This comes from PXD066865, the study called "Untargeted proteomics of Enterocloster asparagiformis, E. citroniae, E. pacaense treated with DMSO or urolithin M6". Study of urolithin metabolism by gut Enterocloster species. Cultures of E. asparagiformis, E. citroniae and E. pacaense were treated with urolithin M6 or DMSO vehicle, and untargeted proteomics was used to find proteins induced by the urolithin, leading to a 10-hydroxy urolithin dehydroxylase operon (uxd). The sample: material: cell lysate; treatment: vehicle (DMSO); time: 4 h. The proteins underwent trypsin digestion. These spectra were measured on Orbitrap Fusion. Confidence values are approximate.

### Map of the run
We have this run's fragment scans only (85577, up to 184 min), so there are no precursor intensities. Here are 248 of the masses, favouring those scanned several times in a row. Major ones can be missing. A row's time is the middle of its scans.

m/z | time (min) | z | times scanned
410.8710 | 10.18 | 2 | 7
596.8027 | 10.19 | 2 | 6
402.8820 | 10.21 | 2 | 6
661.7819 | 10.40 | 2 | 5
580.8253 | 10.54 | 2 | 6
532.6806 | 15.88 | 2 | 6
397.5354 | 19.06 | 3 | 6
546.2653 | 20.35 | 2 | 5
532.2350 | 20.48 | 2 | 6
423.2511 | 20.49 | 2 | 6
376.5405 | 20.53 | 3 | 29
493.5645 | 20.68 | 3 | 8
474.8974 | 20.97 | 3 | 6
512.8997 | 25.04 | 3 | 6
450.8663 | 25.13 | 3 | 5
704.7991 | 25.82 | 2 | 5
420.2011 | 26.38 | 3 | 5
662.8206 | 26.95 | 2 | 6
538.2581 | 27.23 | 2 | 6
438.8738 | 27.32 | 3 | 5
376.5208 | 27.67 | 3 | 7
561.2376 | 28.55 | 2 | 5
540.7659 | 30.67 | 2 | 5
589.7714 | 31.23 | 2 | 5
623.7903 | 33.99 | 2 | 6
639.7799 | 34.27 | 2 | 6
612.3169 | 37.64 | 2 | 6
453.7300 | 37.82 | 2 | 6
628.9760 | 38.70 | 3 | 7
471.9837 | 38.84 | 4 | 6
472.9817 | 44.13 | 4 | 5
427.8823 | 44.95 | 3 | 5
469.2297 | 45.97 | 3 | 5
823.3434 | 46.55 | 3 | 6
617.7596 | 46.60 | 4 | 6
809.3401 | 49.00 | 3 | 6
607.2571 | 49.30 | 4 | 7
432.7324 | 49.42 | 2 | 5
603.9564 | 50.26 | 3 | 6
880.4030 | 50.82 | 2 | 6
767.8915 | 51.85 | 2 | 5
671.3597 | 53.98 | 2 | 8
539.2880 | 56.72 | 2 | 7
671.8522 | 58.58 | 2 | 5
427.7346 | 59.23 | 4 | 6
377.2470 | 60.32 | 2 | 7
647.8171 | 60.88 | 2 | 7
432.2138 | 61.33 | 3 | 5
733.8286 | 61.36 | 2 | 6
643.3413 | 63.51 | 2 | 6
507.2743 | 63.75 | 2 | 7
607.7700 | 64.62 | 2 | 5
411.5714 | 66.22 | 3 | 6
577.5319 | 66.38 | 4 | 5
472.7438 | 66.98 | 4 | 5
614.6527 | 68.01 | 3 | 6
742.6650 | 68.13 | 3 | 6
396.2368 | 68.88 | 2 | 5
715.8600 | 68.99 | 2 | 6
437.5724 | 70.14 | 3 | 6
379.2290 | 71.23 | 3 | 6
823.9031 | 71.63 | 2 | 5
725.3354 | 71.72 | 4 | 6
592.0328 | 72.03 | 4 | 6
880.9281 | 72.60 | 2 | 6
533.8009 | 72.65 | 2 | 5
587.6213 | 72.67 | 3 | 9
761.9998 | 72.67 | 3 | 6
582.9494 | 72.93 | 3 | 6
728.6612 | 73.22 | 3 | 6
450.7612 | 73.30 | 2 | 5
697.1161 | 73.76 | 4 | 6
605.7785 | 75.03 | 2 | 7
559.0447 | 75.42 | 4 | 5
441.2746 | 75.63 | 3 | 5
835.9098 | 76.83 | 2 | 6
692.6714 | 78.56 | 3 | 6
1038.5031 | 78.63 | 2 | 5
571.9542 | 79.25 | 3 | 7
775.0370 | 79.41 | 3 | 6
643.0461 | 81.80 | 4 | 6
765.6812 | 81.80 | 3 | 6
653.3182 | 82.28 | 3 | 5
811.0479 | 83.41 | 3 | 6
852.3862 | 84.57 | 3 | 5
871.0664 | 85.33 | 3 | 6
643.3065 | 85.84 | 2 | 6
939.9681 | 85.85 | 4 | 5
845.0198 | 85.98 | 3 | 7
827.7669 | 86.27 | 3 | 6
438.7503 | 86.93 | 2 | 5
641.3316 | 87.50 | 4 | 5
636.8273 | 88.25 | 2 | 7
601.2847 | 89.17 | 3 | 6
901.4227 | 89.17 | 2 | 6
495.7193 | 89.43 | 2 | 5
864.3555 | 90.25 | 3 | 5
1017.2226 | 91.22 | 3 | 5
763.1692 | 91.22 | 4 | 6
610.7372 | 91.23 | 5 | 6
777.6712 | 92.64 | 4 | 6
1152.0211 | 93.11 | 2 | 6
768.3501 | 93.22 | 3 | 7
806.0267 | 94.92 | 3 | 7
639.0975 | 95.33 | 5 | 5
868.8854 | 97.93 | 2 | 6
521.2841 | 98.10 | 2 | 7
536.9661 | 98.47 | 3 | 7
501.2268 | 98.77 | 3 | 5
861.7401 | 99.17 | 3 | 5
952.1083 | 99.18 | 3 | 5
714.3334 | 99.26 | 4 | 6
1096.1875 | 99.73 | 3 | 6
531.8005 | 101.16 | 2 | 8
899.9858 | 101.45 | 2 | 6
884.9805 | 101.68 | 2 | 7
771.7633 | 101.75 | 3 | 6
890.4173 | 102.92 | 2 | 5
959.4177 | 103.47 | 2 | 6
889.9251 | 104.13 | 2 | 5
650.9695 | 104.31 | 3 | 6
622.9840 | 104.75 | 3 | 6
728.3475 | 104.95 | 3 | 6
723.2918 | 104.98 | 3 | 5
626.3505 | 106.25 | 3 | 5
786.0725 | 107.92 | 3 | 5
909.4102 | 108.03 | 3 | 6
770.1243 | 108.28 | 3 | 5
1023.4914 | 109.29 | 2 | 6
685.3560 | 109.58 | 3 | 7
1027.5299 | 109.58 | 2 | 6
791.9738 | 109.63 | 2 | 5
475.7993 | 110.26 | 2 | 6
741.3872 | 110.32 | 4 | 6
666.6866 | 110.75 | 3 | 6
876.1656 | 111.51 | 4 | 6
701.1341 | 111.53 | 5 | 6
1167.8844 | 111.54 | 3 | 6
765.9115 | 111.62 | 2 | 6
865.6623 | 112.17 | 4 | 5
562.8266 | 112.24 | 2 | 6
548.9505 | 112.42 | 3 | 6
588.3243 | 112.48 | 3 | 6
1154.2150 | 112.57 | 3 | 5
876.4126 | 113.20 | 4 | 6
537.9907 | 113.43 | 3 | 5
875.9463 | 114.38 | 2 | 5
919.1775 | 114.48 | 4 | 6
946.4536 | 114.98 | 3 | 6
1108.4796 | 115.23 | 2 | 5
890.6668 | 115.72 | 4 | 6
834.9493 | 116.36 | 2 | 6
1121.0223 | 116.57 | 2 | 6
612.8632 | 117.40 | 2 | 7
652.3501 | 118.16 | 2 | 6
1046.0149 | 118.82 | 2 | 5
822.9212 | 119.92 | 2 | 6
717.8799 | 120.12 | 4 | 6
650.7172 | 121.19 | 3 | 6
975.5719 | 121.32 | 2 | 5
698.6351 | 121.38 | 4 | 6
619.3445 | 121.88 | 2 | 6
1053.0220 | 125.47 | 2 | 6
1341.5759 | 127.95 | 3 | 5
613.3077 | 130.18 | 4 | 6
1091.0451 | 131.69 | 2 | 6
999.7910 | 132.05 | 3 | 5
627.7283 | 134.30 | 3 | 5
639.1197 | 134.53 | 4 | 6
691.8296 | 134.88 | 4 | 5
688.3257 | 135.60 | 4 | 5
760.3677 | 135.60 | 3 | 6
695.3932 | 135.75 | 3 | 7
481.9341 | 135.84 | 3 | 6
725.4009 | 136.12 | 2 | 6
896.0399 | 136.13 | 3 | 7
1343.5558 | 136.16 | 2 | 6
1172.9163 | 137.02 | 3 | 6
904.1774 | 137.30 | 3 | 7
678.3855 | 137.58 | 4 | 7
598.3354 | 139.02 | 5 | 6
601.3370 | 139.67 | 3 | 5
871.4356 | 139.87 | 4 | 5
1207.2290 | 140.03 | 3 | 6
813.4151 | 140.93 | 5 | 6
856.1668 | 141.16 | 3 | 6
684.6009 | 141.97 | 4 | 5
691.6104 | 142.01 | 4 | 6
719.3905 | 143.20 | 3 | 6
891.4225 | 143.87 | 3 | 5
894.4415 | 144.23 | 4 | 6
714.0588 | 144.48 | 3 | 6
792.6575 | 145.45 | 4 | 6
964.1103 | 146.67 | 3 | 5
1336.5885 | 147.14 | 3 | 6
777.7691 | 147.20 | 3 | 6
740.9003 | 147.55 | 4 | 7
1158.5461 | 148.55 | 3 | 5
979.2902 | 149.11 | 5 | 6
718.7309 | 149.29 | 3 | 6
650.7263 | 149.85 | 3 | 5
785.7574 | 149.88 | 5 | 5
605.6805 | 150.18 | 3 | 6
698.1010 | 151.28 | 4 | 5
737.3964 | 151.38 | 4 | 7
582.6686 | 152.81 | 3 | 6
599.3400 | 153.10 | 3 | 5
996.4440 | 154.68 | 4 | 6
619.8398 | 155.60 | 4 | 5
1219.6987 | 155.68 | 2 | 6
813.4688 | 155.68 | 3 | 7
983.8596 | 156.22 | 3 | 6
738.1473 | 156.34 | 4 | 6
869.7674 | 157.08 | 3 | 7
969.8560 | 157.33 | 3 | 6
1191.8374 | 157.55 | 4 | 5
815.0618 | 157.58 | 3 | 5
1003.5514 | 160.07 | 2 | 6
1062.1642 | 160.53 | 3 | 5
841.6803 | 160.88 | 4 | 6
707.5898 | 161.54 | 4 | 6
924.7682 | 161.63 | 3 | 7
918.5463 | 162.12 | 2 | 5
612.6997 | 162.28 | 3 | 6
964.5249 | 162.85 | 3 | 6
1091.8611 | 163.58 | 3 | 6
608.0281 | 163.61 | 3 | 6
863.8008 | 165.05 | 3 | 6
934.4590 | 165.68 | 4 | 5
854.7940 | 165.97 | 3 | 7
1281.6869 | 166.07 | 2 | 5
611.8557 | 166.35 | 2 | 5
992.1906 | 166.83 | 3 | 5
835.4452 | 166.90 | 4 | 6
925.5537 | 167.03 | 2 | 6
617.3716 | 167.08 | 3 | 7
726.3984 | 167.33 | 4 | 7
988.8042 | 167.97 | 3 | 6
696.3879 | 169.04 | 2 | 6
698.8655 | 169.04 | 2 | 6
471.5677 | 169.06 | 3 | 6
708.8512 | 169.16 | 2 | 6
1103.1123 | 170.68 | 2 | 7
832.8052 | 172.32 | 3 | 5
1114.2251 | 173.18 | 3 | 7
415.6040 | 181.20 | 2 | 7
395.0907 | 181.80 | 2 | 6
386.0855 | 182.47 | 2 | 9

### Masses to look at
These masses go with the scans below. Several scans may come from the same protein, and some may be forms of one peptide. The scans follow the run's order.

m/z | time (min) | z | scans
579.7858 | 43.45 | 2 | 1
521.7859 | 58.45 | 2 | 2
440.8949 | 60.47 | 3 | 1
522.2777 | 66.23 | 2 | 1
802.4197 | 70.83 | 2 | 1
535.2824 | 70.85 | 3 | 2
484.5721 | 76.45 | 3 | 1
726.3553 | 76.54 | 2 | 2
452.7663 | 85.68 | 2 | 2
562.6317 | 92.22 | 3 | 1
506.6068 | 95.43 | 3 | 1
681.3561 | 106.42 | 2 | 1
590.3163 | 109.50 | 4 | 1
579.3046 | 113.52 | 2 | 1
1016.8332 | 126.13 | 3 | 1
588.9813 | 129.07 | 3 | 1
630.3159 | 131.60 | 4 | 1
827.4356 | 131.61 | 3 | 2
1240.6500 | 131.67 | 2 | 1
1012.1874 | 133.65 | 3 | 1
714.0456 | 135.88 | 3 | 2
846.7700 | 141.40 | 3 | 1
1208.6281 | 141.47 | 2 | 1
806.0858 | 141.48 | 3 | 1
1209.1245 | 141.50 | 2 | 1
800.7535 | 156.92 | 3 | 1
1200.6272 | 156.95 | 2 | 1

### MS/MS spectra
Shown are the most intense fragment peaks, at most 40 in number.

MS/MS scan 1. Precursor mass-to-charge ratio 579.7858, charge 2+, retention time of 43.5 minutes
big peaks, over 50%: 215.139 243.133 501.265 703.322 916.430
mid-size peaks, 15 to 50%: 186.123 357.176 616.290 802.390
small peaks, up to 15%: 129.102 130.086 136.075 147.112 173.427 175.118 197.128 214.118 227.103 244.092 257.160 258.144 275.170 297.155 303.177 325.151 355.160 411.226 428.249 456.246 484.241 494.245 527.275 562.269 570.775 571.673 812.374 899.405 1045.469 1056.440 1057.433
Fragment ions: 147.112 y1 +K | 275.170 y2 +Q | 501.265 y4 +PE | 616.290 y5 +D | 703.322 y6 +S | 802.390 y7 +V | 916.430 y8 +N | 1045.469 y9 +E | 243.133 b2 +LE | 357.176 b3 +N | 456.246 b4 +V | 129.102 y1-H2O | 130.086 y1-NH3 | 257.160 y2-H2O | 258.144 y2-NH3 | 484.241 y4-NH3 | 899.405 y8-NH3 | 215.139 a2 | 428.249 a4 | 570.775 precursor-H2O(2+) | 186.123 int. NV-CO | 214.118 int. NV | 227.103 int. PE | 244.092 int. EN | 355.160 int. PEQ
Assignment: LENVSDPEQK 99%
Source protein: GMP synthase (glutamine-hydrolyzing) (guaA, C0D658, [Clostridium] asparagiforme)

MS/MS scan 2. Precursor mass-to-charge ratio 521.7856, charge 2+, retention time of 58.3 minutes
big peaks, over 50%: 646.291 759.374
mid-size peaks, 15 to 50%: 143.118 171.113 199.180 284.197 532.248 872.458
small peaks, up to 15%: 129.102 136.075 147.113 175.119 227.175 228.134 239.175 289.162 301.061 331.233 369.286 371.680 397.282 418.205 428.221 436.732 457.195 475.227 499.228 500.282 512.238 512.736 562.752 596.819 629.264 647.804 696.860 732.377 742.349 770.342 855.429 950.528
Fragment ions: 175.119 y1 +R | 289.162 y2 +N | 418.205 y3 +E | 475.227 y4 +G | 532.248 y5 +G | 646.291 y6 +N | 759.374 y7 +L | 872.458 y8 +I | 436.732 y8(2+) | 171.113 b2 +GI | 284.197 b3 +I | 397.282 b4 +L | 629.264 y6-NH3 | 742.349 y7-NH3 | 371.680 y7-NH3(2+) | 855.429 y8-NH3 | 428.221 y8-NH3(2+) | 143.118 a2 | 369.286 a4 | 199.180 int. II-CO | 227.175 int. II | 228.134 int. LN
Assignment: GIILNGGENR 99%
Source protein: GMP synthase (glutamine-hydrolyzing) (guaA, C0D658, [Clostridium] asparagiforme)

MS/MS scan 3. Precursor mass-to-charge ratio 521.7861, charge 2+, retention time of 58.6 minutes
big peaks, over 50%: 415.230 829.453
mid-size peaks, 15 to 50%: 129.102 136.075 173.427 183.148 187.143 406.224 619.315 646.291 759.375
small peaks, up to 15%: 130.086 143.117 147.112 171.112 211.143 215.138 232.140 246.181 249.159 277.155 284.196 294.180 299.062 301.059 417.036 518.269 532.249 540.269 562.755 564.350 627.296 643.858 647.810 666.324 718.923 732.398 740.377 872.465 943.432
The same precursor as scan 2 and at about the same time. Shared peaks include scan 2's b2, b3, y5, y6, y7 and y8.
Fragment ions: 532.249 y5 | 646.291 y6 +N | 759.375 y7 +L | 872.465 y8 +I | 171.112 b2 +GI | 284.196 b3 +I | 143.117 a2
Assignment: GIILNGGENR 90%
Source protein: GMP synthase (glutamine-hydrolyzing) (guaA, C0D658, [Clostridium] asparagiforme)

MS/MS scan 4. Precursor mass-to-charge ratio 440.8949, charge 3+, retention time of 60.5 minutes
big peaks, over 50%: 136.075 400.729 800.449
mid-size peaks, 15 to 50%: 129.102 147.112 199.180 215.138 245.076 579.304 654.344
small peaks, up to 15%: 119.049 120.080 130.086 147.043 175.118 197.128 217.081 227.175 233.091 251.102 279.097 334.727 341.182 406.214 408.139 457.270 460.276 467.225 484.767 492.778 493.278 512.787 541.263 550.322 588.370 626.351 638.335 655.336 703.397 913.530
Fragment ions: 147.112 y1 +K | 460.276 y4 +EAL | 588.370 y5 +K | 703.397 y6 +D | 800.449 y7 +P | 400.729 y7(2+) | 913.530 y8 +I | 457.270 y8(2+) | 579.304 y10(2+) +DE | 279.097 b2 +YD | 408.139 b3 +E | 129.102 y1-H2O | 130.086 y1-NH3 | 512.787 y9-H2O(2+) | 251.102 a2 | 217.081 int. DE-CO | 245.076 int. DE | 341.182 int. PDK | 541.263 int. PDKEA | 654.344 int. PDKEAL | 136.075 immonium Y
Assignment: YDEIPDKEALK 99%
Source protein: GMP synthase (glutamine-hydrolyzing) (guaA, C0D658, [Clostridium] asparagiforme)

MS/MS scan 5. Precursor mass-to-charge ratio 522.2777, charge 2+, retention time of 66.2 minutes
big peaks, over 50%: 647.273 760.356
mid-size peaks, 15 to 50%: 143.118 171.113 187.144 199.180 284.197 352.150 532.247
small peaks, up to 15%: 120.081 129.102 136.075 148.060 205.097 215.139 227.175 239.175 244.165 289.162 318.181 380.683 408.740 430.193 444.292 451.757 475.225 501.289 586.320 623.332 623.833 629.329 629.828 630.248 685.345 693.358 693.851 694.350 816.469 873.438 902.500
Against scan 3, the neutral mass is about 0.98 Da heavier. The peaks in common include that scan's b2, b3 and y5. Moved by the same mass: scan 3's y6 to 647.273, y7 to 760.356, y8 to 873.438.
Fragment ions: 289.162 y2 +NR | 475.225 y4 +GE | 532.247 y5 +G | 647.273 y6 +N(+0.98) | 760.356 y7 +L | 380.683 y7(2+) | 873.438 y8 +I | 171.113 b2 +GI | 284.197 b3 +I | 630.248 y6-NH3 | 143.118 a2 | 199.180 int. II-CO | 227.175 int. II
Assignment: GIILN(+0.98)GGENR 99%
Source protein: GMP synthase (glutamine-hydrolyzing) (guaA, C0D658, [Clostridium] asparagiforme)

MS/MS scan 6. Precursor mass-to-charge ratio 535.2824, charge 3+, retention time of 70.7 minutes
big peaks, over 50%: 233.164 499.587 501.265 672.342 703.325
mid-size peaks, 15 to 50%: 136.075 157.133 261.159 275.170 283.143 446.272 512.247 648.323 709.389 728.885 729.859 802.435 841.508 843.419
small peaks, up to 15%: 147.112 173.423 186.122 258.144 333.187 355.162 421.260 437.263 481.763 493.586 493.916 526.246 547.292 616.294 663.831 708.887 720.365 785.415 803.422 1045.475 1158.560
Compared with scan 1, this peptide measures about 445.27 Da heavier. Shared peaks include scan 1's y1, y2, y4, y5, y6 and y9. Moved by the same mass: that scan's b3 to 802.435 (b7 here).
Fragment ions: 147.112 y1 +K | 275.170 y2 +Q | 501.265 y4 +PE | 616.294 y5 +D | 703.325 y6 +S | 1045.475 y9 +ENV | 1158.560 y10 +L | 672.342 y12(2+) +GK | 728.885 y13(2+) +L | 261.159 b2 +FL | 446.272 b4 +GK | 802.435 b7 +LEN | 258.144 y2-NH3 | 663.831 y12-NH3(2+) | 785.415 b7-NH3 | 720.365 b13-H2O(2+) | 233.164 a2 | 186.122 int. GK | 355.162 int. PEQ
Assignment: FLGKLENVSDPEQK 99%
Source protein: GMP synthase (glutamine-hydrolyzing) (guaA, C0D658, [Clostridium] asparagiforme)

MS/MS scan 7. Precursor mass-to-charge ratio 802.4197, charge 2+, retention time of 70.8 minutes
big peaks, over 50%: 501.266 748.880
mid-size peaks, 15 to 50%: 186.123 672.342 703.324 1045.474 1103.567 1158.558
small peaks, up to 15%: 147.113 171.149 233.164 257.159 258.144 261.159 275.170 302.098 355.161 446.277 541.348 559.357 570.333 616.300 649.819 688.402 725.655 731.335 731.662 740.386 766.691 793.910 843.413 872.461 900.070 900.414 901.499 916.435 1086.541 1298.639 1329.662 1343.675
The same neutral mass as scan 6, in a different charge state and at about the same time. The peaks in common include that scan's b4, y1, y2, y4, y6, y9, y10 and y12(2+).
Fragment ions: 147.113 y1 +K | 275.170 y2 +Q | 501.266 y4 +PE | 703.324 y6 +SD | 916.435 y8 +NV | 1045.474 y9 +E | 1158.558 y10 +L | 1343.675 y12 +GK | 672.342 y12(2+) | 261.159 b2 +FL | 446.277 b4 +GK | 559.357 b5 +L | 688.402 b6 +E | 1103.567 b10 | 1329.662 b12 +PE | 257.159 y2-H2O | 258.144 y2-NH3 | 541.348 b5-H2O | 1086.541 b10-NH3 | 233.164 a2 | 793.910 precursor-NH3(2+) | 186.123 int. GK | 355.161 int. PEQ
Assignment: FLGKLENVSDPEQK 99%
Source protein: GMP synthase (glutamine-hydrolyzing) (guaA, C0D658, [Clostridium] asparagiforme)

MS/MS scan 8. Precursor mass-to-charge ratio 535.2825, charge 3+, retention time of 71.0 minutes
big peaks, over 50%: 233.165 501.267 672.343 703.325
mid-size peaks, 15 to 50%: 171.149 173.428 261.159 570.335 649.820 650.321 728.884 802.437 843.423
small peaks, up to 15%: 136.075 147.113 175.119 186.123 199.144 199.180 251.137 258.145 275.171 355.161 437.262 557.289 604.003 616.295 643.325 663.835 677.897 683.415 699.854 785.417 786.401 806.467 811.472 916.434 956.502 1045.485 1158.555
Same precursor as scan 6 and at about the same time. The peaks in common include scan 6's y2, y4, y5, y6, y9, y10, y12(2+) and y13(2+).
Fragment ions: 147.113 y1 +K | 275.171 y2 +Q | 501.267 y4 +PE | 251.137 y4(2+) | 616.295 y5 +D | 703.325 y6 +S | 916.434 y8 +NV | 1045.485 y9 +E | 1158.555 y10 +L | 672.343 y12(2+) +GK | 728.884 y13(2+) +L | 261.159 b2 +FL | 802.437 b7 | 258.145 y2-NH3 | 663.835 y12-NH3(2+) | 785.417 b7-NH3 | 233.165 a2 | 186.123 int. GK | 355.161 int. PEQ
Assignment: FLGKLENVSDPEQK 99%
Source protein: GMP synthase (glutamine-hydrolyzing) (guaA, C0D658, [Clostridium] asparagiforme)

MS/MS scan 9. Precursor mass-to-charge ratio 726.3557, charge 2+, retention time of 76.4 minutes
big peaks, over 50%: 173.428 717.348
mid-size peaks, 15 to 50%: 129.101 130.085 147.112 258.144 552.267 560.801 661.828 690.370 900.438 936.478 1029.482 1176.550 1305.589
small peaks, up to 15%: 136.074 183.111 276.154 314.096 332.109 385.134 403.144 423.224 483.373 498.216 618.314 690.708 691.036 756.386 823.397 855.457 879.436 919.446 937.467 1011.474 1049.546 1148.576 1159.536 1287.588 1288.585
Fragment ions: 147.112 y1 +K | 276.154 y2 +E | 423.224 y3 +F | 552.267 y4 +E | 823.397 y6 +RD | 936.478 y7 +L | 1049.546 y8 +I | 560.801 y9(2+) +A | 618.314 y10(2+) +D | 661.828 y11(2+) +S | 332.109 b3 +ESD | 403.144 b4 +A | 900.438 b8 | 1029.482 b9 +E | 1176.550 b10 +F | 1305.589 b11 +E | 129.101 y1-H2O | 130.085 y1-NH3 | 258.144 y2-H2O | 919.446 y7-NH3 | 314.096 b3-H2O | 385.134 b4-H2O | 498.216 b5-H2O | 1011.474 b9-H2O | 1159.536 b10-NH3 | 1287.588 b11-H2O | 717.348 precursor-H2O(2+) | 1288.585 b11-H2O 13C
Assignment: ESDAILRDEFEK 99%
Source protein: GMP synthase (glutamine-hydrolyzing) (guaA, C0D658, [Clostridium] asparagiforme)

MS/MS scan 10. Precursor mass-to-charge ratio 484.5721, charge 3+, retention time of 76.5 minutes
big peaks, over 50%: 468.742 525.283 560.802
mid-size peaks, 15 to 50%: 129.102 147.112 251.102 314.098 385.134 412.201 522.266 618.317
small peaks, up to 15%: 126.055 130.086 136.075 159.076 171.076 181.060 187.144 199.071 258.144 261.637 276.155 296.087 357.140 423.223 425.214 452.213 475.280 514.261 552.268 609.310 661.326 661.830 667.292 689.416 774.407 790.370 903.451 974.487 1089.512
Same neutral mass as scan 9, at another charge and at about the same time. Recurring here: scan 9's y1, y2, y3, y4, y9(2+), y10(2+) and y11(2+).
Fragment ions: 147.112 y1 +K | 276.155 y2 +E | 423.223 y3 +F | 552.268 y4 +E | 667.292 y5 +D | 412.201 y6(2+) +R | 468.742 y7(2+) +L | 525.283 y8(2+) +I | 560.802 y9(2+) +A | 618.317 y10(2+) +D | 661.830 y11(2+) +S | 129.102 y1-H2O | 130.086 y1-NH3 | 258.144 y2-H2O | 609.310 y10-H2O(2+) | 199.071 b2-H2O | 314.098 b3-H2O | 385.134 b4-H2O | 514.261 int. LRDE
Assignment: ESDAILRDEFEK 99%
Source protein: GMP synthase (glutamine-hydrolyzing) (guaA, C0D658, [Clostridium] asparagiforme)

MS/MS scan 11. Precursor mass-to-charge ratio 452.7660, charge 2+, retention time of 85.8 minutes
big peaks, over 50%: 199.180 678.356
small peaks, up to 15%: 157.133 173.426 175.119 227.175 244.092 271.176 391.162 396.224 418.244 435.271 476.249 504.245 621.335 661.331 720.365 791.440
Fragment ions: 175.119 y1 +R | 435.271 y3 +FI | 621.335 y5 +GE | 678.356 y6 +G | 791.440 y7 +I | 396.224 y7(2+) | 227.175 b2 +II | 271.176 y2-NH3 | 418.244 y3-NH3 | 661.331 y6-NH3 | 199.180 a2 | 244.092 int. GGE | 391.162 int. GGEF
Assignment: IIGGEFIR 99%
Source protein: GMP synthase (glutamine-hydrolyzing) (guaA, C0D658, [Clostridium] asparagiforme)

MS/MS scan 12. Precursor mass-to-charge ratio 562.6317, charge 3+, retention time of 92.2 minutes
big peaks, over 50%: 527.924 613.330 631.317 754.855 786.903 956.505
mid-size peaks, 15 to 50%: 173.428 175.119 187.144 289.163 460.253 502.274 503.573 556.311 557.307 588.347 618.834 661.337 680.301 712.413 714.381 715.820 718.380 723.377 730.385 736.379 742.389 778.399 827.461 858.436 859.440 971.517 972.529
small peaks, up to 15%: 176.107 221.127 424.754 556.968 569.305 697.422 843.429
Fragment ions: 175.119 y1 +R | 289.163 y2 +N | 502.274 y4 +NV | 631.317 y5 +E | 730.385 y6 +V | 736.379 y12(2+) | 786.903 y13(2+) +T | 827.461 b7 | 956.505 b8 +E | 187.144 a2
Assignment: ITDRILDEVENVNR 99%
Source protein: GMP synthase (glutamine-hydrolyzing) (guaA, C0D658, [Clostridium] asparagiforme)

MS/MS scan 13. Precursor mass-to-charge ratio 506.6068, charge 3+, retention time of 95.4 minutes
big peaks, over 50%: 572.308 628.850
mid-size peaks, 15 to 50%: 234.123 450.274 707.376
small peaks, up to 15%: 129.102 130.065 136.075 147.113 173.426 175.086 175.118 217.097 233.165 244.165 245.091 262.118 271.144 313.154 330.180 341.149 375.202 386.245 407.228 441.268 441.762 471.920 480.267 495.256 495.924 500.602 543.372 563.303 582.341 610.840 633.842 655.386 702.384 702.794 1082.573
Fragment ions: 175.118 y1 +R | 543.372 y4 +LVR | 386.245 y6(2+) +VE | 450.274 y7(2+) +Q | 572.308 y9(2+) +ED | 628.850 y10(2+) +I | 702.384 y11(2+) +F | 262.118 b2 +NF | 375.202 b3 +I | 655.386 y5-NH3 | 441.268 y7-H2O(2+) | 441.762 y7-NH3(2+) | 563.303 y9-H2O(2+) | 245.091 b2-NH3 | 234.123 a2 | 500.602 precursor-H2O(3+)
Assignment: NFIEDQVELVRR 99%
Source protein: GMP synthase (glutamine-hydrolyzing) (guaA, C0D658, [Clostridium] asparagiforme)

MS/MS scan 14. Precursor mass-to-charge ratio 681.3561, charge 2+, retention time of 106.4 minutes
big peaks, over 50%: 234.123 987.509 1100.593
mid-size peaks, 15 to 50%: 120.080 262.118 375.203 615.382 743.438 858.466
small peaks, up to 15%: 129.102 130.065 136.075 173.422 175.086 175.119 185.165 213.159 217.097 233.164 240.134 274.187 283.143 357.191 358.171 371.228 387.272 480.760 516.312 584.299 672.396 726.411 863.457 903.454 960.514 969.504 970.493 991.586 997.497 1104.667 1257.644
Against scan 13, this peptide measures about 156.10 Da lighter. Shared peaks include that scan's b2, b3 and y1. Moved by the same mass: scan 13's y4 to 387.272 (y3 here).
Fragment ions: 175.119 y1 +R | 274.187 y2 +V | 387.272 y3 +L | 516.312 y4 +E | 615.382 y5 +V | 743.438 y6 +Q | 858.466 y7 +D | 987.509 y8 +E | 1100.593 y9 +I | 262.118 b2 +NF | 375.203 b3 +I | 726.411 y6-NH3 | 969.504 y8-H2O | 357.191 b3-H2O | 234.123 a2 | 185.165 int. LV-CO | 213.159 int. LV | 120.080 immonium F
Assignment: NFIEDQVELVR 99%
Source protein: GMP synthase (glutamine-hydrolyzing) (guaA, C0D658, [Clostridium] asparagiforme)

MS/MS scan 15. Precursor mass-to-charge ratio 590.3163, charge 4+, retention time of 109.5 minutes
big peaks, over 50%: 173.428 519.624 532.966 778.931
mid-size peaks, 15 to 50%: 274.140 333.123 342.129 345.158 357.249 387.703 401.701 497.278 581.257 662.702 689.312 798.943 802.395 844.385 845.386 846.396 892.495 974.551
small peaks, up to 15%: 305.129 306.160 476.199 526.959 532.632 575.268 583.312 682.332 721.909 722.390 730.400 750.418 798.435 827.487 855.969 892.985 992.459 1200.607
Fragment ions: 357.249 y3 +PLK | 827.487 y7 | 974.551 y8 +F | 730.400 y12(2+) | 778.931 y13(2+) +P | 519.624 y13(3+) | 892.495 y16(2+) +GGL | 476.199 b4 | 575.268 b5 +V | 689.312 b7 +GG | 345.158 b7(2+) | 802.395 b8 +L | 401.701 b8(2+) | 342.129 int. PED | 583.312 int. PEDLK
Assignment: SHHNVGGLPEDLKFELVEPLK 90%
Source protein: GMP synthase (glutamine-hydrolyzing) (guaA, C0D658, [Clostridium] asparagiforme)

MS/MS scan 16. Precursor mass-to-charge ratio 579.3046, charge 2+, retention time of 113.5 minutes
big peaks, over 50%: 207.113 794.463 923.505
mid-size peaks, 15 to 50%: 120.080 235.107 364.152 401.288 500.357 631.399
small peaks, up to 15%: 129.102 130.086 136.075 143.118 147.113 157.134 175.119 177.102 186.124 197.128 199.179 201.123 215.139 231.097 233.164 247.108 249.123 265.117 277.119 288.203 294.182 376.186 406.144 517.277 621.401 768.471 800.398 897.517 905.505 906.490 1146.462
Fragment ions: 175.119 y1 +R | 288.203 y2 +I | 401.288 y3 +I | 500.357 y4 +V | 631.399 y5 +M | 794.463 y6 +Y | 923.505 y7 +E | 235.107 b2 +SF | 364.152 b3 +E | 207.113 a2 | 249.123 int. FE-CO | 277.119 int. FE | 120.080 immonium F | 136.075 immonium Y
Assignment: SFEYMVIIR 99%
Source protein: GMP synthase (glutamine-hydrolyzing) (guaA, C0D658, [Clostridium] asparagiforme)

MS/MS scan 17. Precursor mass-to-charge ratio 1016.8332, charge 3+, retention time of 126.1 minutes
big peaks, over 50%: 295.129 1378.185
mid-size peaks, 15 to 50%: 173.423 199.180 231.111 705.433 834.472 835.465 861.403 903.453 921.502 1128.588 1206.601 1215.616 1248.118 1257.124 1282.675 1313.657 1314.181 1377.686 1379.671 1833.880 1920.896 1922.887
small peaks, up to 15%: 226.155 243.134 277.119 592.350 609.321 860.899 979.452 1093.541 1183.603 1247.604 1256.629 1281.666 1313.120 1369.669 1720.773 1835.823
Fragment ions: 295.129 y2 +FE | 903.453 y8 | 1128.588 y10 +PK | 1215.616 y11 +S | 1281.666 b11 | 1720.773 b14 +C[+58.0055]YD | 860.899 b14(2+) | 1833.880 b15 +L | 1920.896 b16 +S | 1256.629 b22(2+) | 1377.686 b24(2+) +IE | 277.119 y2-H2O | 1247.604 b22-H2O(2+) | 1248.118 b22-NH3(2+) | 199.180 a2 | 226.155 int. PK | 243.134 int. IE | 609.321 int. PPATIE | 861.403 b14(2+) 13C | 1257.124 b22(2+) 13C | 1282.675 b11 13C
Assignment: ILDEVENVNRVC[+58.0055]YDLSPKPPATIEFE 90%
Source protein: GMP synthase (glutamine-hydrolyzing) (guaA, C0D658, [Clostridium] asparagiforme)

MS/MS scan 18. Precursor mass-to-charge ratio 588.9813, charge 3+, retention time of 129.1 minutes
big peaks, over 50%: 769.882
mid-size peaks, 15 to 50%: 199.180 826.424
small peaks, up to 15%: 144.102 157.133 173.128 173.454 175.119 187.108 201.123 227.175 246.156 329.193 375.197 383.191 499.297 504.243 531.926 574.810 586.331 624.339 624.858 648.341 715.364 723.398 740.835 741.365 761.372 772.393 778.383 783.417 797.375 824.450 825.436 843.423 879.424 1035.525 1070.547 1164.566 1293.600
Against scan 11, this peptide measures about 860.40 Da heavier. Shared peaks include scan 11's b2 and y1. Moved by the same mass, divided by the ion's charge: that scan's y7(2+) to 826.424 (y14(2+) here).
Fragment ions: 175.119 y1 +R | 246.156 y2 +A | 375.197 y3 +E | 504.243 y4 +E | 879.424 y7 +VFE | 1035.525 y8 +R | 574.810 y9(2+) +I | 648.341 y10(2+) +F | 741.365 y12(2+) +GE | 769.882 y13(2+) +G | 826.424 y14(2+) +I | 227.175 b2 +II | 761.372 y13-NH3(2+) | 199.180 a2
Assignment: IIGGEFIRVFEEEAR 99%
Source protein: GMP synthase (glutamine-hydrolyzing) (guaA, C0D658, [Clostridium] asparagiforme)

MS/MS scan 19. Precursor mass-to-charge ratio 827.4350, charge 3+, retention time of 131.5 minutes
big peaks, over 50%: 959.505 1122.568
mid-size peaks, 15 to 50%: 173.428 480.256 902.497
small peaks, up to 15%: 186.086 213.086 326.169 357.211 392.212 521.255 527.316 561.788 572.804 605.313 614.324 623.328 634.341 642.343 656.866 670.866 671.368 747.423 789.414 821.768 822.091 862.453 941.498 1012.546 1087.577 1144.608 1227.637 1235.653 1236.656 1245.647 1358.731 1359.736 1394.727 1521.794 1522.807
Fragment ions: 392.212 y4 | 521.255 y5 +E | 634.341 y6 +I | 747.423 y7 +I | 862.453 y8 +D | 1122.568 y10 +YP | 561.788 y10(2+) | 1235.653 y11 +I | 357.211 b3 +KLD | 527.316 b5 +GI | 642.343 b6 +D | 789.414 b7 +F | 902.497 b8 +L | 1087.577 b10 +GQ | 1144.608 b11 +G | 572.804 b11(2+) | 1245.647 b12 +T | 623.328 b12(2+) | 1358.731 b13 +I | 1521.794 b14 +Y | 1227.637 b12-H2O | 614.324 b12-H2O(2+) | 670.866 b13-H2O(2+) | 821.768 precursor-NH3(3+) | 186.086 int. GQ | 213.086 int. PD | 326.169 int. PDI | 671.368 b13-H2O(2+) 13C | 1236.656 y11 13C | 1359.736 b13 13C | 1522.807 b14 13C
Assignment: KLDGIDFLGQGTIYPDIIESGTK 99%
Source protein: GMP synthase (glutamine-hydrolyzing) (guaA, C0D658, [Clostridium] asparagiforme)

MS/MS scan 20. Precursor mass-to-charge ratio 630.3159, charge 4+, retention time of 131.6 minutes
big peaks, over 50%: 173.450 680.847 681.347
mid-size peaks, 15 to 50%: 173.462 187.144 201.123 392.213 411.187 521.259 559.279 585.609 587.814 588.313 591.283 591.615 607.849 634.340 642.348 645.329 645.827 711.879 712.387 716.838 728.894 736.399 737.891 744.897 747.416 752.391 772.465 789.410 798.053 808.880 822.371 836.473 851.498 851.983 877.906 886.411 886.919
Fragment ions: 392.213 y4 | 521.259 y5 +E | 634.340 y6 +I | 747.416 y7 +I | 808.880 y15(2+) | 642.348 b6 | 789.410 b7 +F | 886.411 b16(2+) | 752.391 b14-H2O(2+) | 877.906 b16-NH3(2+) | 886.919 b16(2+) 13C
Assignment: KLDGIDFLGQGTIYPDIIESGTK and a calcium ion in place of two protons (+37.947 Da), position not fixed by the fragments 40%
Source protein: GMP synthase (glutamine-hydrolyzing) (guaA, C0D658, [Clostridium] asparagiforme), if the peptide is right

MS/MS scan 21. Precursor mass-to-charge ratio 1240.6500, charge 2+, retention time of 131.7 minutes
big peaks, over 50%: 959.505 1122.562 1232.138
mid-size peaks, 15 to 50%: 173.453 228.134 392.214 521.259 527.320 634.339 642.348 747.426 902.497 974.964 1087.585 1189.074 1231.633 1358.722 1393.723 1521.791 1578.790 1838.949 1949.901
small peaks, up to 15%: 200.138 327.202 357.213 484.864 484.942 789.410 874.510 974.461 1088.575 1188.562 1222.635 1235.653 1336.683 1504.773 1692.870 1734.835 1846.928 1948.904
Same neutral mass as scan 19, at another charge and at about the same time. Shared peaks include that scan's b13, b14, y4, y5, y6, y7, y10 and y11.
Fragment ions: 392.214 y4 | 521.259 y5 +E | 634.339 y6 +I | 747.426 y7 +I | 1122.562 y10 +YPD | 1235.653 y11 +I | 1336.683 y12 +T | 1393.723 y13 +G | 1578.790 y15 +GQ | 1838.949 y17 +FL | 357.213 b3 +KLD | 527.320 b5 +GI | 642.348 b6 +D | 789.410 b7 +F | 902.497 b8 +L | 959.505 b9 +G | 1087.585 b10 +Q | 1358.722 b13 +GTI | 1521.791 b14 +Y | 1846.928 b17 +PDI | 1088.575 b20(2+) +IES | 1504.773 b14-NH3 | 1231.633 precursor-H2O(2+) | 1232.138 precursor-NH3(2+)
Assignment: KLDGIDFLGQGTIYPDIIESGTK 99%
Source protein: GMP synthase (glutamine-hydrolyzing) (guaA, C0D658, [Clostridium] asparagiforme)

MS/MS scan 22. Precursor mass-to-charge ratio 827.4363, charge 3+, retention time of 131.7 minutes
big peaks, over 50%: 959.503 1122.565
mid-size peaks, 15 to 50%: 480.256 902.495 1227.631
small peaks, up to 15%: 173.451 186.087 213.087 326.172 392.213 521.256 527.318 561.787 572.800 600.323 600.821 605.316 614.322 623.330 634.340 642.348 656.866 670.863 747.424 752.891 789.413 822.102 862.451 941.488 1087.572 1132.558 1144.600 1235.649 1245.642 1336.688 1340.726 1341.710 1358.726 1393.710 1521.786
Same neutral mass as scan 21, at another charge and at about the same time. The peaks in common include that scan's y4, y5, y6, y7, y10, y11, y12 and y13.
Fragment ions: 392.213 y4 | 521.256 y5 +E | 634.340 y6 +I | 747.424 y7 +I | 862.451 y8 +D | 1122.565 y10 +YP | 561.787 y10(2+) | 1235.649 y11 +I | 1336.688 y12 +T | 1393.710 y13 +G | 527.318 b5 | 642.348 b6 +D | 789.413 b7 +F | 902.495 b8 +L | 480.256 b9(2+) +G | 1087.572 b10 +Q | 1144.600 b11 +G | 572.800 b11(2+) | 1245.642 b12 +T | 623.330 b12(2+) | 1358.726 b13 +I | 1521.786 b14 +Y | 941.488 y9-H2O | 1227.631 b12-H2O | 614.322 b12-H2O(2+) | 1340.726 b13-H2O | 1341.710 b13-NH3 | 670.863 b13-H2O(2+) | 752.891 b14-NH3(2+) | 186.087 int. GQ | 213.087 int. PD | 326.172 int. PDI
Assignment: KLDGIDFLGQGTIYPDIIESGTK 99%
Source protein: GMP synthase (glutamine-hydrolyzing) (guaA, C0D658, [Clostridium] asparagiforme)

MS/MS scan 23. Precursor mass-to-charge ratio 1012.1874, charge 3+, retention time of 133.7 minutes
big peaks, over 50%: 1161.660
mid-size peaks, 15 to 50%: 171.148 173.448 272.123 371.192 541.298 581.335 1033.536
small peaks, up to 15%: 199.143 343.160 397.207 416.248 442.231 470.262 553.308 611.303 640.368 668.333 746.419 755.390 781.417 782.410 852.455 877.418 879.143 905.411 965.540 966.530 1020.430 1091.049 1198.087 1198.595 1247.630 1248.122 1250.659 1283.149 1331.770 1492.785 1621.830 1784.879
Fragment ions: 416.248 y4 | 553.308 y5 +H | 668.333 y6 +D | 781.417 y7 +I | 852.455 y8 +A | 965.540 y9 +I | 1161.660 y11 +PV | 581.335 y11(2+) | 1331.770 y13 +GI | 1492.785 y14 +C[+58.0055] | 1621.830 y15 +E | 1784.879 y16 +Y | 1033.536 y19(2+) +PAL | 1091.049 y20(2+) +D | 1198.087 y22(2+) +DV | 1247.630 y23(2+) +V | 1283.149 y24(2+) +A | 199.143 b2 +VV | 371.192 b4 +DG | 470.262 b5 +V | 541.298 b6 +A | 640.368 b7 +V | 755.390 b8 +D | 1250.659 b13 | 171.148 a2 | 272.123 int. VDG | 343.160 int. DGVA | 397.207 int. DPAL | 1198.595 y22(2+) 13C | 1248.122 y23(2+) 13C
Assignment: VVDGVAVDVDPALYEC[+58.0055]GIPVIAIDHPTAK 90%
Source protein: GMP synthase (glutamine-hydrolyzing) (guaA, C0D658, [Clostridium] asparagiforme)

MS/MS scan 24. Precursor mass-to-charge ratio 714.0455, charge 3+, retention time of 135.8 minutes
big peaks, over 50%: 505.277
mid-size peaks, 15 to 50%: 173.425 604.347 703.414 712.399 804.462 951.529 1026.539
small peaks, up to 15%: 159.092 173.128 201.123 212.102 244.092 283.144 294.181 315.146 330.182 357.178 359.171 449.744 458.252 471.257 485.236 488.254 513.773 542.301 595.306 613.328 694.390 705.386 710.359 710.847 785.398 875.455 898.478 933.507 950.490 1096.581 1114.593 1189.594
Fragment ions: 294.181 y2 +FK | 505.277 y4 +PN | 604.347 y5 +V | 703.414 y6 +V | 804.462 y7 +T | 951.529 y8 +F | 1114.593 y9 +Y | 357.178 b4 | 485.236 b5 +Q | 613.328 b6 +K | 712.399 b7 +V | 898.478 b8 +W | 449.744 b8(2+) | 1026.539 b9 +Q | 513.773 b9(2+) | 1189.594 b10 +Y | 595.306 b10(2+) | 488.254 y4-NH3 | 1096.581 y9-H2O | 694.390 b7-H2O | 710.359 b12-H2O(2+) | 710.847 b12-NH3(2+) | 173.128 int. TV-CO | 201.123 int. TV | 212.102 int. PN | 244.092 int. DQ | 315.146 int. WQ | 359.171 int. PNF | 471.257 int. DQKV | 159.092 immonium W
Assignment: AGLDQKVWQYFTVVPNFK 99%
Source protein: GMP synthase (glutamine-hydrolyzing) (guaA, C0D658, [Clostridium] asparagiforme)

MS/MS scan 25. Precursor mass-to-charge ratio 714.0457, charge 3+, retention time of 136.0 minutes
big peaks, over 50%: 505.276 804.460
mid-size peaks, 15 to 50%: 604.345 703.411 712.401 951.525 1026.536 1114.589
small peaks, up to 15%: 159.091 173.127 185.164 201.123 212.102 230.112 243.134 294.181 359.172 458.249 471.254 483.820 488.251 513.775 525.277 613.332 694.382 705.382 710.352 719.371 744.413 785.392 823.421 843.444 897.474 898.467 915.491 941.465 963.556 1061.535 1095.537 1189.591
Same precursor as scan 24 and at about the same time. The peaks in common include that scan's b10, y2, y4, y5, y6, y7, y8 and y9.
Fragment ions: 294.181 y2 +FK | 505.276 y4 +PN | 604.345 y5 +V | 703.411 y6 +V | 804.460 y7 +T | 951.525 y8 +F | 1114.589 y9 +Y | 613.332 b6 | 712.401 b7 +V | 898.467 b8 +W | 1026.536 b9 +Q | 513.775 b9(2+) | 1189.591 b10 +Y | 719.371 b12(2+) +FT | 488.251 y4-NH3 | 941.465 y15-NH3(2+) | 694.382 b7-H2O | 710.352 b12-H2O(2+) | 173.127 int. TV-CO | 201.123 int. TV | 212.102 int. PN | 359.172 int. PNF | 471.254 int. DQKV | 159.091 immonium W
Assignment: AGLDQKVWQYFTVVPNFK 99%
Source protein: GMP synthase (glutamine-hydrolyzing) (guaA, C0D658, [Clostridium] asparagiforme)

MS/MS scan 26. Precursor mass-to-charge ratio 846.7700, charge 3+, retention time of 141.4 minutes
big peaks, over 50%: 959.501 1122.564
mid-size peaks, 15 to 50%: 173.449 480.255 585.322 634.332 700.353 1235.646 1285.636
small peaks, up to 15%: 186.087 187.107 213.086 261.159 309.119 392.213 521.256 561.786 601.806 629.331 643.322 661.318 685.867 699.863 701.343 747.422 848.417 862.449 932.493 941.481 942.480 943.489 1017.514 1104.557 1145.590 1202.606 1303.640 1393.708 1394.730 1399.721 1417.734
Compared with scan 22, this peptide measures about 58.00 Da heavier. Recurring here: that scan's y5, y6, y7, y8, y10, y10(2+), y11 and y13. Shifted by that mass, divided by the ion's charge: that scan's b5 to 585.322, b6 to 700.353, b10 to 1145.590, b11 to 1202.606, b11(2+) to 601.806.
Fragment ions: 392.213 y4 | 521.256 y5 +E | 634.332 y6 +I | 747.422 y7 +I | 862.449 y8 +D | 959.501 y9 +P | 480.255 y9(2+) | 1122.564 y10 +Y | 561.786 y10(2+) | 1235.646 y11 +I | 1393.708 y13 +GT | 585.322 b5 | 700.353 b6 +D | 1017.514 b9 +FLG | 1145.590 b10 +Q | 1202.606 b11 +G | 601.806 b11(2+) | 1303.640 b12 +T | 941.481 y9-H2O | 1104.557 y10-H2O | 942.480 b8-H2O | 1285.636 b12-H2O | 643.322 b12-H2O(2+) | 1399.721 b13-NH3 | 699.863 b13-H2O(2+) | 186.087 int. GQ | 213.086 int. PD | 261.159 int. FL | 943.489 b8-H2O 13C
Assignment: K(+58.01)LDGIDFLGQGTIYPDIIESGTK 75%
Source protein: GMP synthase (glutamine-hydrolyzing) (guaA, C0D658, [Clostridium] asparagiforme), if the peptide is right

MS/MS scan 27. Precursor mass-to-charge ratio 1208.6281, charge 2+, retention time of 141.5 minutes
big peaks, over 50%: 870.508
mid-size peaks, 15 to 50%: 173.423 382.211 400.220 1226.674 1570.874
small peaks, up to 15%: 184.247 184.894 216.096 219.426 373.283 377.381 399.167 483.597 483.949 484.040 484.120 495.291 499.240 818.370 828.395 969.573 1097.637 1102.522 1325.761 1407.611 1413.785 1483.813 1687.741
Fragment ions: 373.283 y3 +LLK | 870.508 y7 | 969.573 y8 +V | 1097.637 y9 +Q | 1226.674 y10 +E | 1325.761 y11 +V | 1483.813 y13 +AS | 1570.874 y14 +S | 400.220 b4 | 382.211 b4-H2O | 495.291 b5-H2O | 828.395 b8-H2O | 399.167 int. PWD
Assignment: AINTIDAM(+15.99)SASVEQVPWDVLLK 90%
Source protein: GMP synthase (glutamine-hydrolyzing) (guaA, C0D658, [Clostridium] asparagiforme)

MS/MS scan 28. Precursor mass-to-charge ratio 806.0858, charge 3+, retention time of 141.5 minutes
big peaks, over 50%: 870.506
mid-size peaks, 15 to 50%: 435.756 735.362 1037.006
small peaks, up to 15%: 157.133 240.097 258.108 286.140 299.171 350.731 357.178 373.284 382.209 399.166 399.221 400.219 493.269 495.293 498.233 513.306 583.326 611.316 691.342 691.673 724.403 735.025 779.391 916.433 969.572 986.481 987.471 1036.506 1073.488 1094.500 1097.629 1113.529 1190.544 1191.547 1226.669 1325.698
The same neutral mass as scan 27, in a different charge state and at about the same time. Shared peaks include scan 27's b4, y3, y7, y8, y9 and y10.
Fragment ions: 373.284 y3 +LLK | 870.506 y7 | 435.756 y7(2+) | 969.572 y8 +V | 1097.629 y9 +Q | 1226.669 y10 +E | 299.171 b3 +AIN | 400.219 b4 +T | 513.306 b5 +I | 382.209 b4-H2O | 495.293 b5-H2O | 1073.488 b11-H2O | 157.133 a2 | 240.097 int. EQ-H2O | 258.108 int. EQ | 357.178 int. VEQ | 399.166 int. PWD | 498.233 int. VPWD | 611.316 int. PWDVL | 724.403 int. PWDVLL
Assignment: AINTIDAM(+15.99)SASVEQVPWDVLLK 90%
Source protein: GMP synthase (glutamine-hydrolyzing) (guaA, C0D658, [Clostridium] asparagiforme)

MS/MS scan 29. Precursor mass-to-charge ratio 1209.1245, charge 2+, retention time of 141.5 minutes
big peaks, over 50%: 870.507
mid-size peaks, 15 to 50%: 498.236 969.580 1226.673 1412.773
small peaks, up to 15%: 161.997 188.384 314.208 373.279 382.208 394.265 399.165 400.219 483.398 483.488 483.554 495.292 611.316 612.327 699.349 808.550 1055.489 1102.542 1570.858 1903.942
Fragment ions: 373.279 y3 +LLK | 870.507 y7 | 969.580 y8 +V | 1226.673 y10 +EQ | 1412.773 y12 +SV | 1570.858 y14 +SA | 1903.942 y17 +DAM(+15.99) | 400.219 b4 | 382.208 b4-H2O | 495.292 b5-H2O | 399.165 int. PWD | 498.236 int. VPWD | 611.316 int. PWDVL
Assignment: AINTIDAM(+15.99)SASVEQVPWDVLLK with an M+1 precursor 90%
Source protein: GMP synthase (glutamine-hydrolyzing) (guaA, C0D658, [Clostridium] asparagiforme)

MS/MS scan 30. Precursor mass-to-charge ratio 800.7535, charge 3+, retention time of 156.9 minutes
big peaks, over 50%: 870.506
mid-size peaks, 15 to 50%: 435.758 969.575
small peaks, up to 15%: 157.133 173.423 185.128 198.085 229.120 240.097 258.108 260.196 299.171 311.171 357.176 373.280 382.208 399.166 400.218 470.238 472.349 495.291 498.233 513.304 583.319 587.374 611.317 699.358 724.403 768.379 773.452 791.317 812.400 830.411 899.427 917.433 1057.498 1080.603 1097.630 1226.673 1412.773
Relative to scan 28, this peptide measures about 16.00 Da lighter. Shared peaks include that scan's b4, b5, y3, y7, y7(2+), y8, y9 and y10.
Fragment ions: 260.196 y2 +LK | 373.280 y3 +L | 472.349 y4 +V | 587.374 y5 +D | 773.452 y6 +W | 870.506 y7 +P | 435.758 y7(2+) | 969.575 y8 +V | 1097.630 y9 +Q | 1226.673 y10 +E | 1412.773 y12 +SV | 185.128 b2 +AI | 299.171 b3 +N | 400.218 b4 +T | 513.304 b5 +I | 699.358 b7 +DA | 830.411 b8 +M | 917.433 b9 +S | 1080.603 y9-NH3 | 382.208 b4-H2O | 495.291 b5-H2O | 812.400 b8-H2O | 899.427 b9-H2O | 1057.498 b11-H2O | 157.133 a2 | 229.120 int. ID | 240.097 int. EQ-H2O | 258.108 int. EQ | 357.176 int. VEQ | 399.166 int. PWD | 498.233 int. VPWD | 611.317 int. PWDVL | 724.403 int. PWDVLL
Assignment: AINTIDAMSASVEQVPWDVLLK 99%
Source protein: GMP synthase (glutamine-hydrolyzing) (guaA, C0D658, [Clostridium] asparagiforme)

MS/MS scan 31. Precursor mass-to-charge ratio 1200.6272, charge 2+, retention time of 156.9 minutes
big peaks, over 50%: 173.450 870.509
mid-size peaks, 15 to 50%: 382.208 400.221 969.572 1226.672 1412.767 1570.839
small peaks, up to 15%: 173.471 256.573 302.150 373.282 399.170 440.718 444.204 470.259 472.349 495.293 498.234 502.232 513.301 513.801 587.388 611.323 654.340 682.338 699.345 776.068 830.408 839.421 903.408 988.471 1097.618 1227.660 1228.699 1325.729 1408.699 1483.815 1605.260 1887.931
Same neutral mass as scan 30, in a different charge state and at about the same time. Shared peaks include that scan's y3, y4, y5, y7, y8, y9, y10 and y12.
Fragment ions: 373.282 y3 +LLK | 472.349 y4 +V | 587.388 y5 +D | 870.509 y7 +PW | 969.572 y8 +V | 1097.618 y9 +Q | 1226.672 y10 +E | 1325.729 y11 +V | 1412.767 y12 +S | 1483.815 y13 +A | 1570.839 y14 +S | 1887.931 y17 +DAM | 400.221 b4 | 513.301 b5 +I | 830.408 b8 +DAM | 988.471 b10 +SA | 382.208 b4-H2O | 495.293 b5-H2O | 682.338 b7-NH3 | 444.204 int. NTID | 498.234 int. VPWD
Assignment: AINTIDAMSASVEQVPWDVLLK 99%
Source protein: GMP synthase (glutamine-hydrolyzing) (guaA, C0D658, [Clostridium] asparagiforme)

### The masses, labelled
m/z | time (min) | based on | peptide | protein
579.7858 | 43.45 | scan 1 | LENVSDPEQK | guaA
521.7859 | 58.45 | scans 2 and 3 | GIILNGGENR | guaA
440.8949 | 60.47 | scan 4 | YDEIPDKEALK | guaA
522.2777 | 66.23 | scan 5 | GIILN(+0.98)GGENR | guaA
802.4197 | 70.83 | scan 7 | FLGKLENVSDPEQK | guaA
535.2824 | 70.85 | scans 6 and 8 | FLGKLENVSDPEQK | guaA
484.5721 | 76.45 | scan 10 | ESDAILRDEFEK | guaA
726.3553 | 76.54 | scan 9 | ESDAILRDEFEK | guaA
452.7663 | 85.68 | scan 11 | IIGGEFIR | guaA
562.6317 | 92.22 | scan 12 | ITDRILDEVENVNR | guaA
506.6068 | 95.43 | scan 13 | NFIEDQVELVRR | guaA
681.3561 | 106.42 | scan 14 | NFIEDQVELVR | guaA
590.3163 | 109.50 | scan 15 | SHHNVGGLPEDLKFELVEPLK | guaA
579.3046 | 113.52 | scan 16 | SFEYMVIIR | guaA
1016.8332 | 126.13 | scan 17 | ILDEVENVNRVC[+58.0055]YDLSPKPPATIEFE | guaA
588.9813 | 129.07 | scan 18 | IIGGEFIRVFEEEAR | guaA
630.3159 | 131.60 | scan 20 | KLDGIDFLGQGTIYPDIIESGTK + a calcium ion in place of two protons (+37.947 Da) (site open) (only a guess) | guaA, if the peptide is right
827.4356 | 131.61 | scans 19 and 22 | KLDGIDFLGQGTIYPDIIESGTK | guaA
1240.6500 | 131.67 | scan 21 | KLDGIDFLGQGTIYPDIIESGTK | guaA
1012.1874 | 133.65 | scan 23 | VVDGVAVDVDPALYEC[+58.0055]GIPVIAIDHPTAK | guaA
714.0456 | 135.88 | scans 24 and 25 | AGLDQKVWQYFTVVPNFK | guaA
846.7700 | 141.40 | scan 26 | K(+58.01)LDGIDFLGQGTIYPDIIESGTK (uncertain) | guaA, if the peptide is right
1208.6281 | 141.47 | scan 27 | AINTIDAM(+15.99)SASVEQVPWDVLLK | guaA
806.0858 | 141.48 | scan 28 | AINTIDAM(+15.99)SASVEQVPWDVLLK | guaA
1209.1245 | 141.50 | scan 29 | AINTIDAM(+15.99)SASVEQVPWDVLLK with an M+1 precursor | guaA
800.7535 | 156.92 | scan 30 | AINTIDAMSASVEQVPWDVLLK | guaA
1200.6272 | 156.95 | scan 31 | AINTIDAMSASVEQVPWDVLLK | guaA

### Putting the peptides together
- Scans 1, 2, 3, 4, 5, 6, 7, 8, 9, 10, 11, 12, 13, 14, 15, 16, 17, 18, 19, 21, 22, 23, 24, 25, 27, 28, 29, 30 and 31: 17 peptides of GMP synthase (glutamine-hydrolyzing) (guaA, C0D658, [Clostridium] asparagiforme). These scans cover residues 57-95, 100-110, 127-138, 209-222, 225-262, 269-289, 338-367 and 377-437 of its 437 residues. Scans 20 and 26 may belong here too.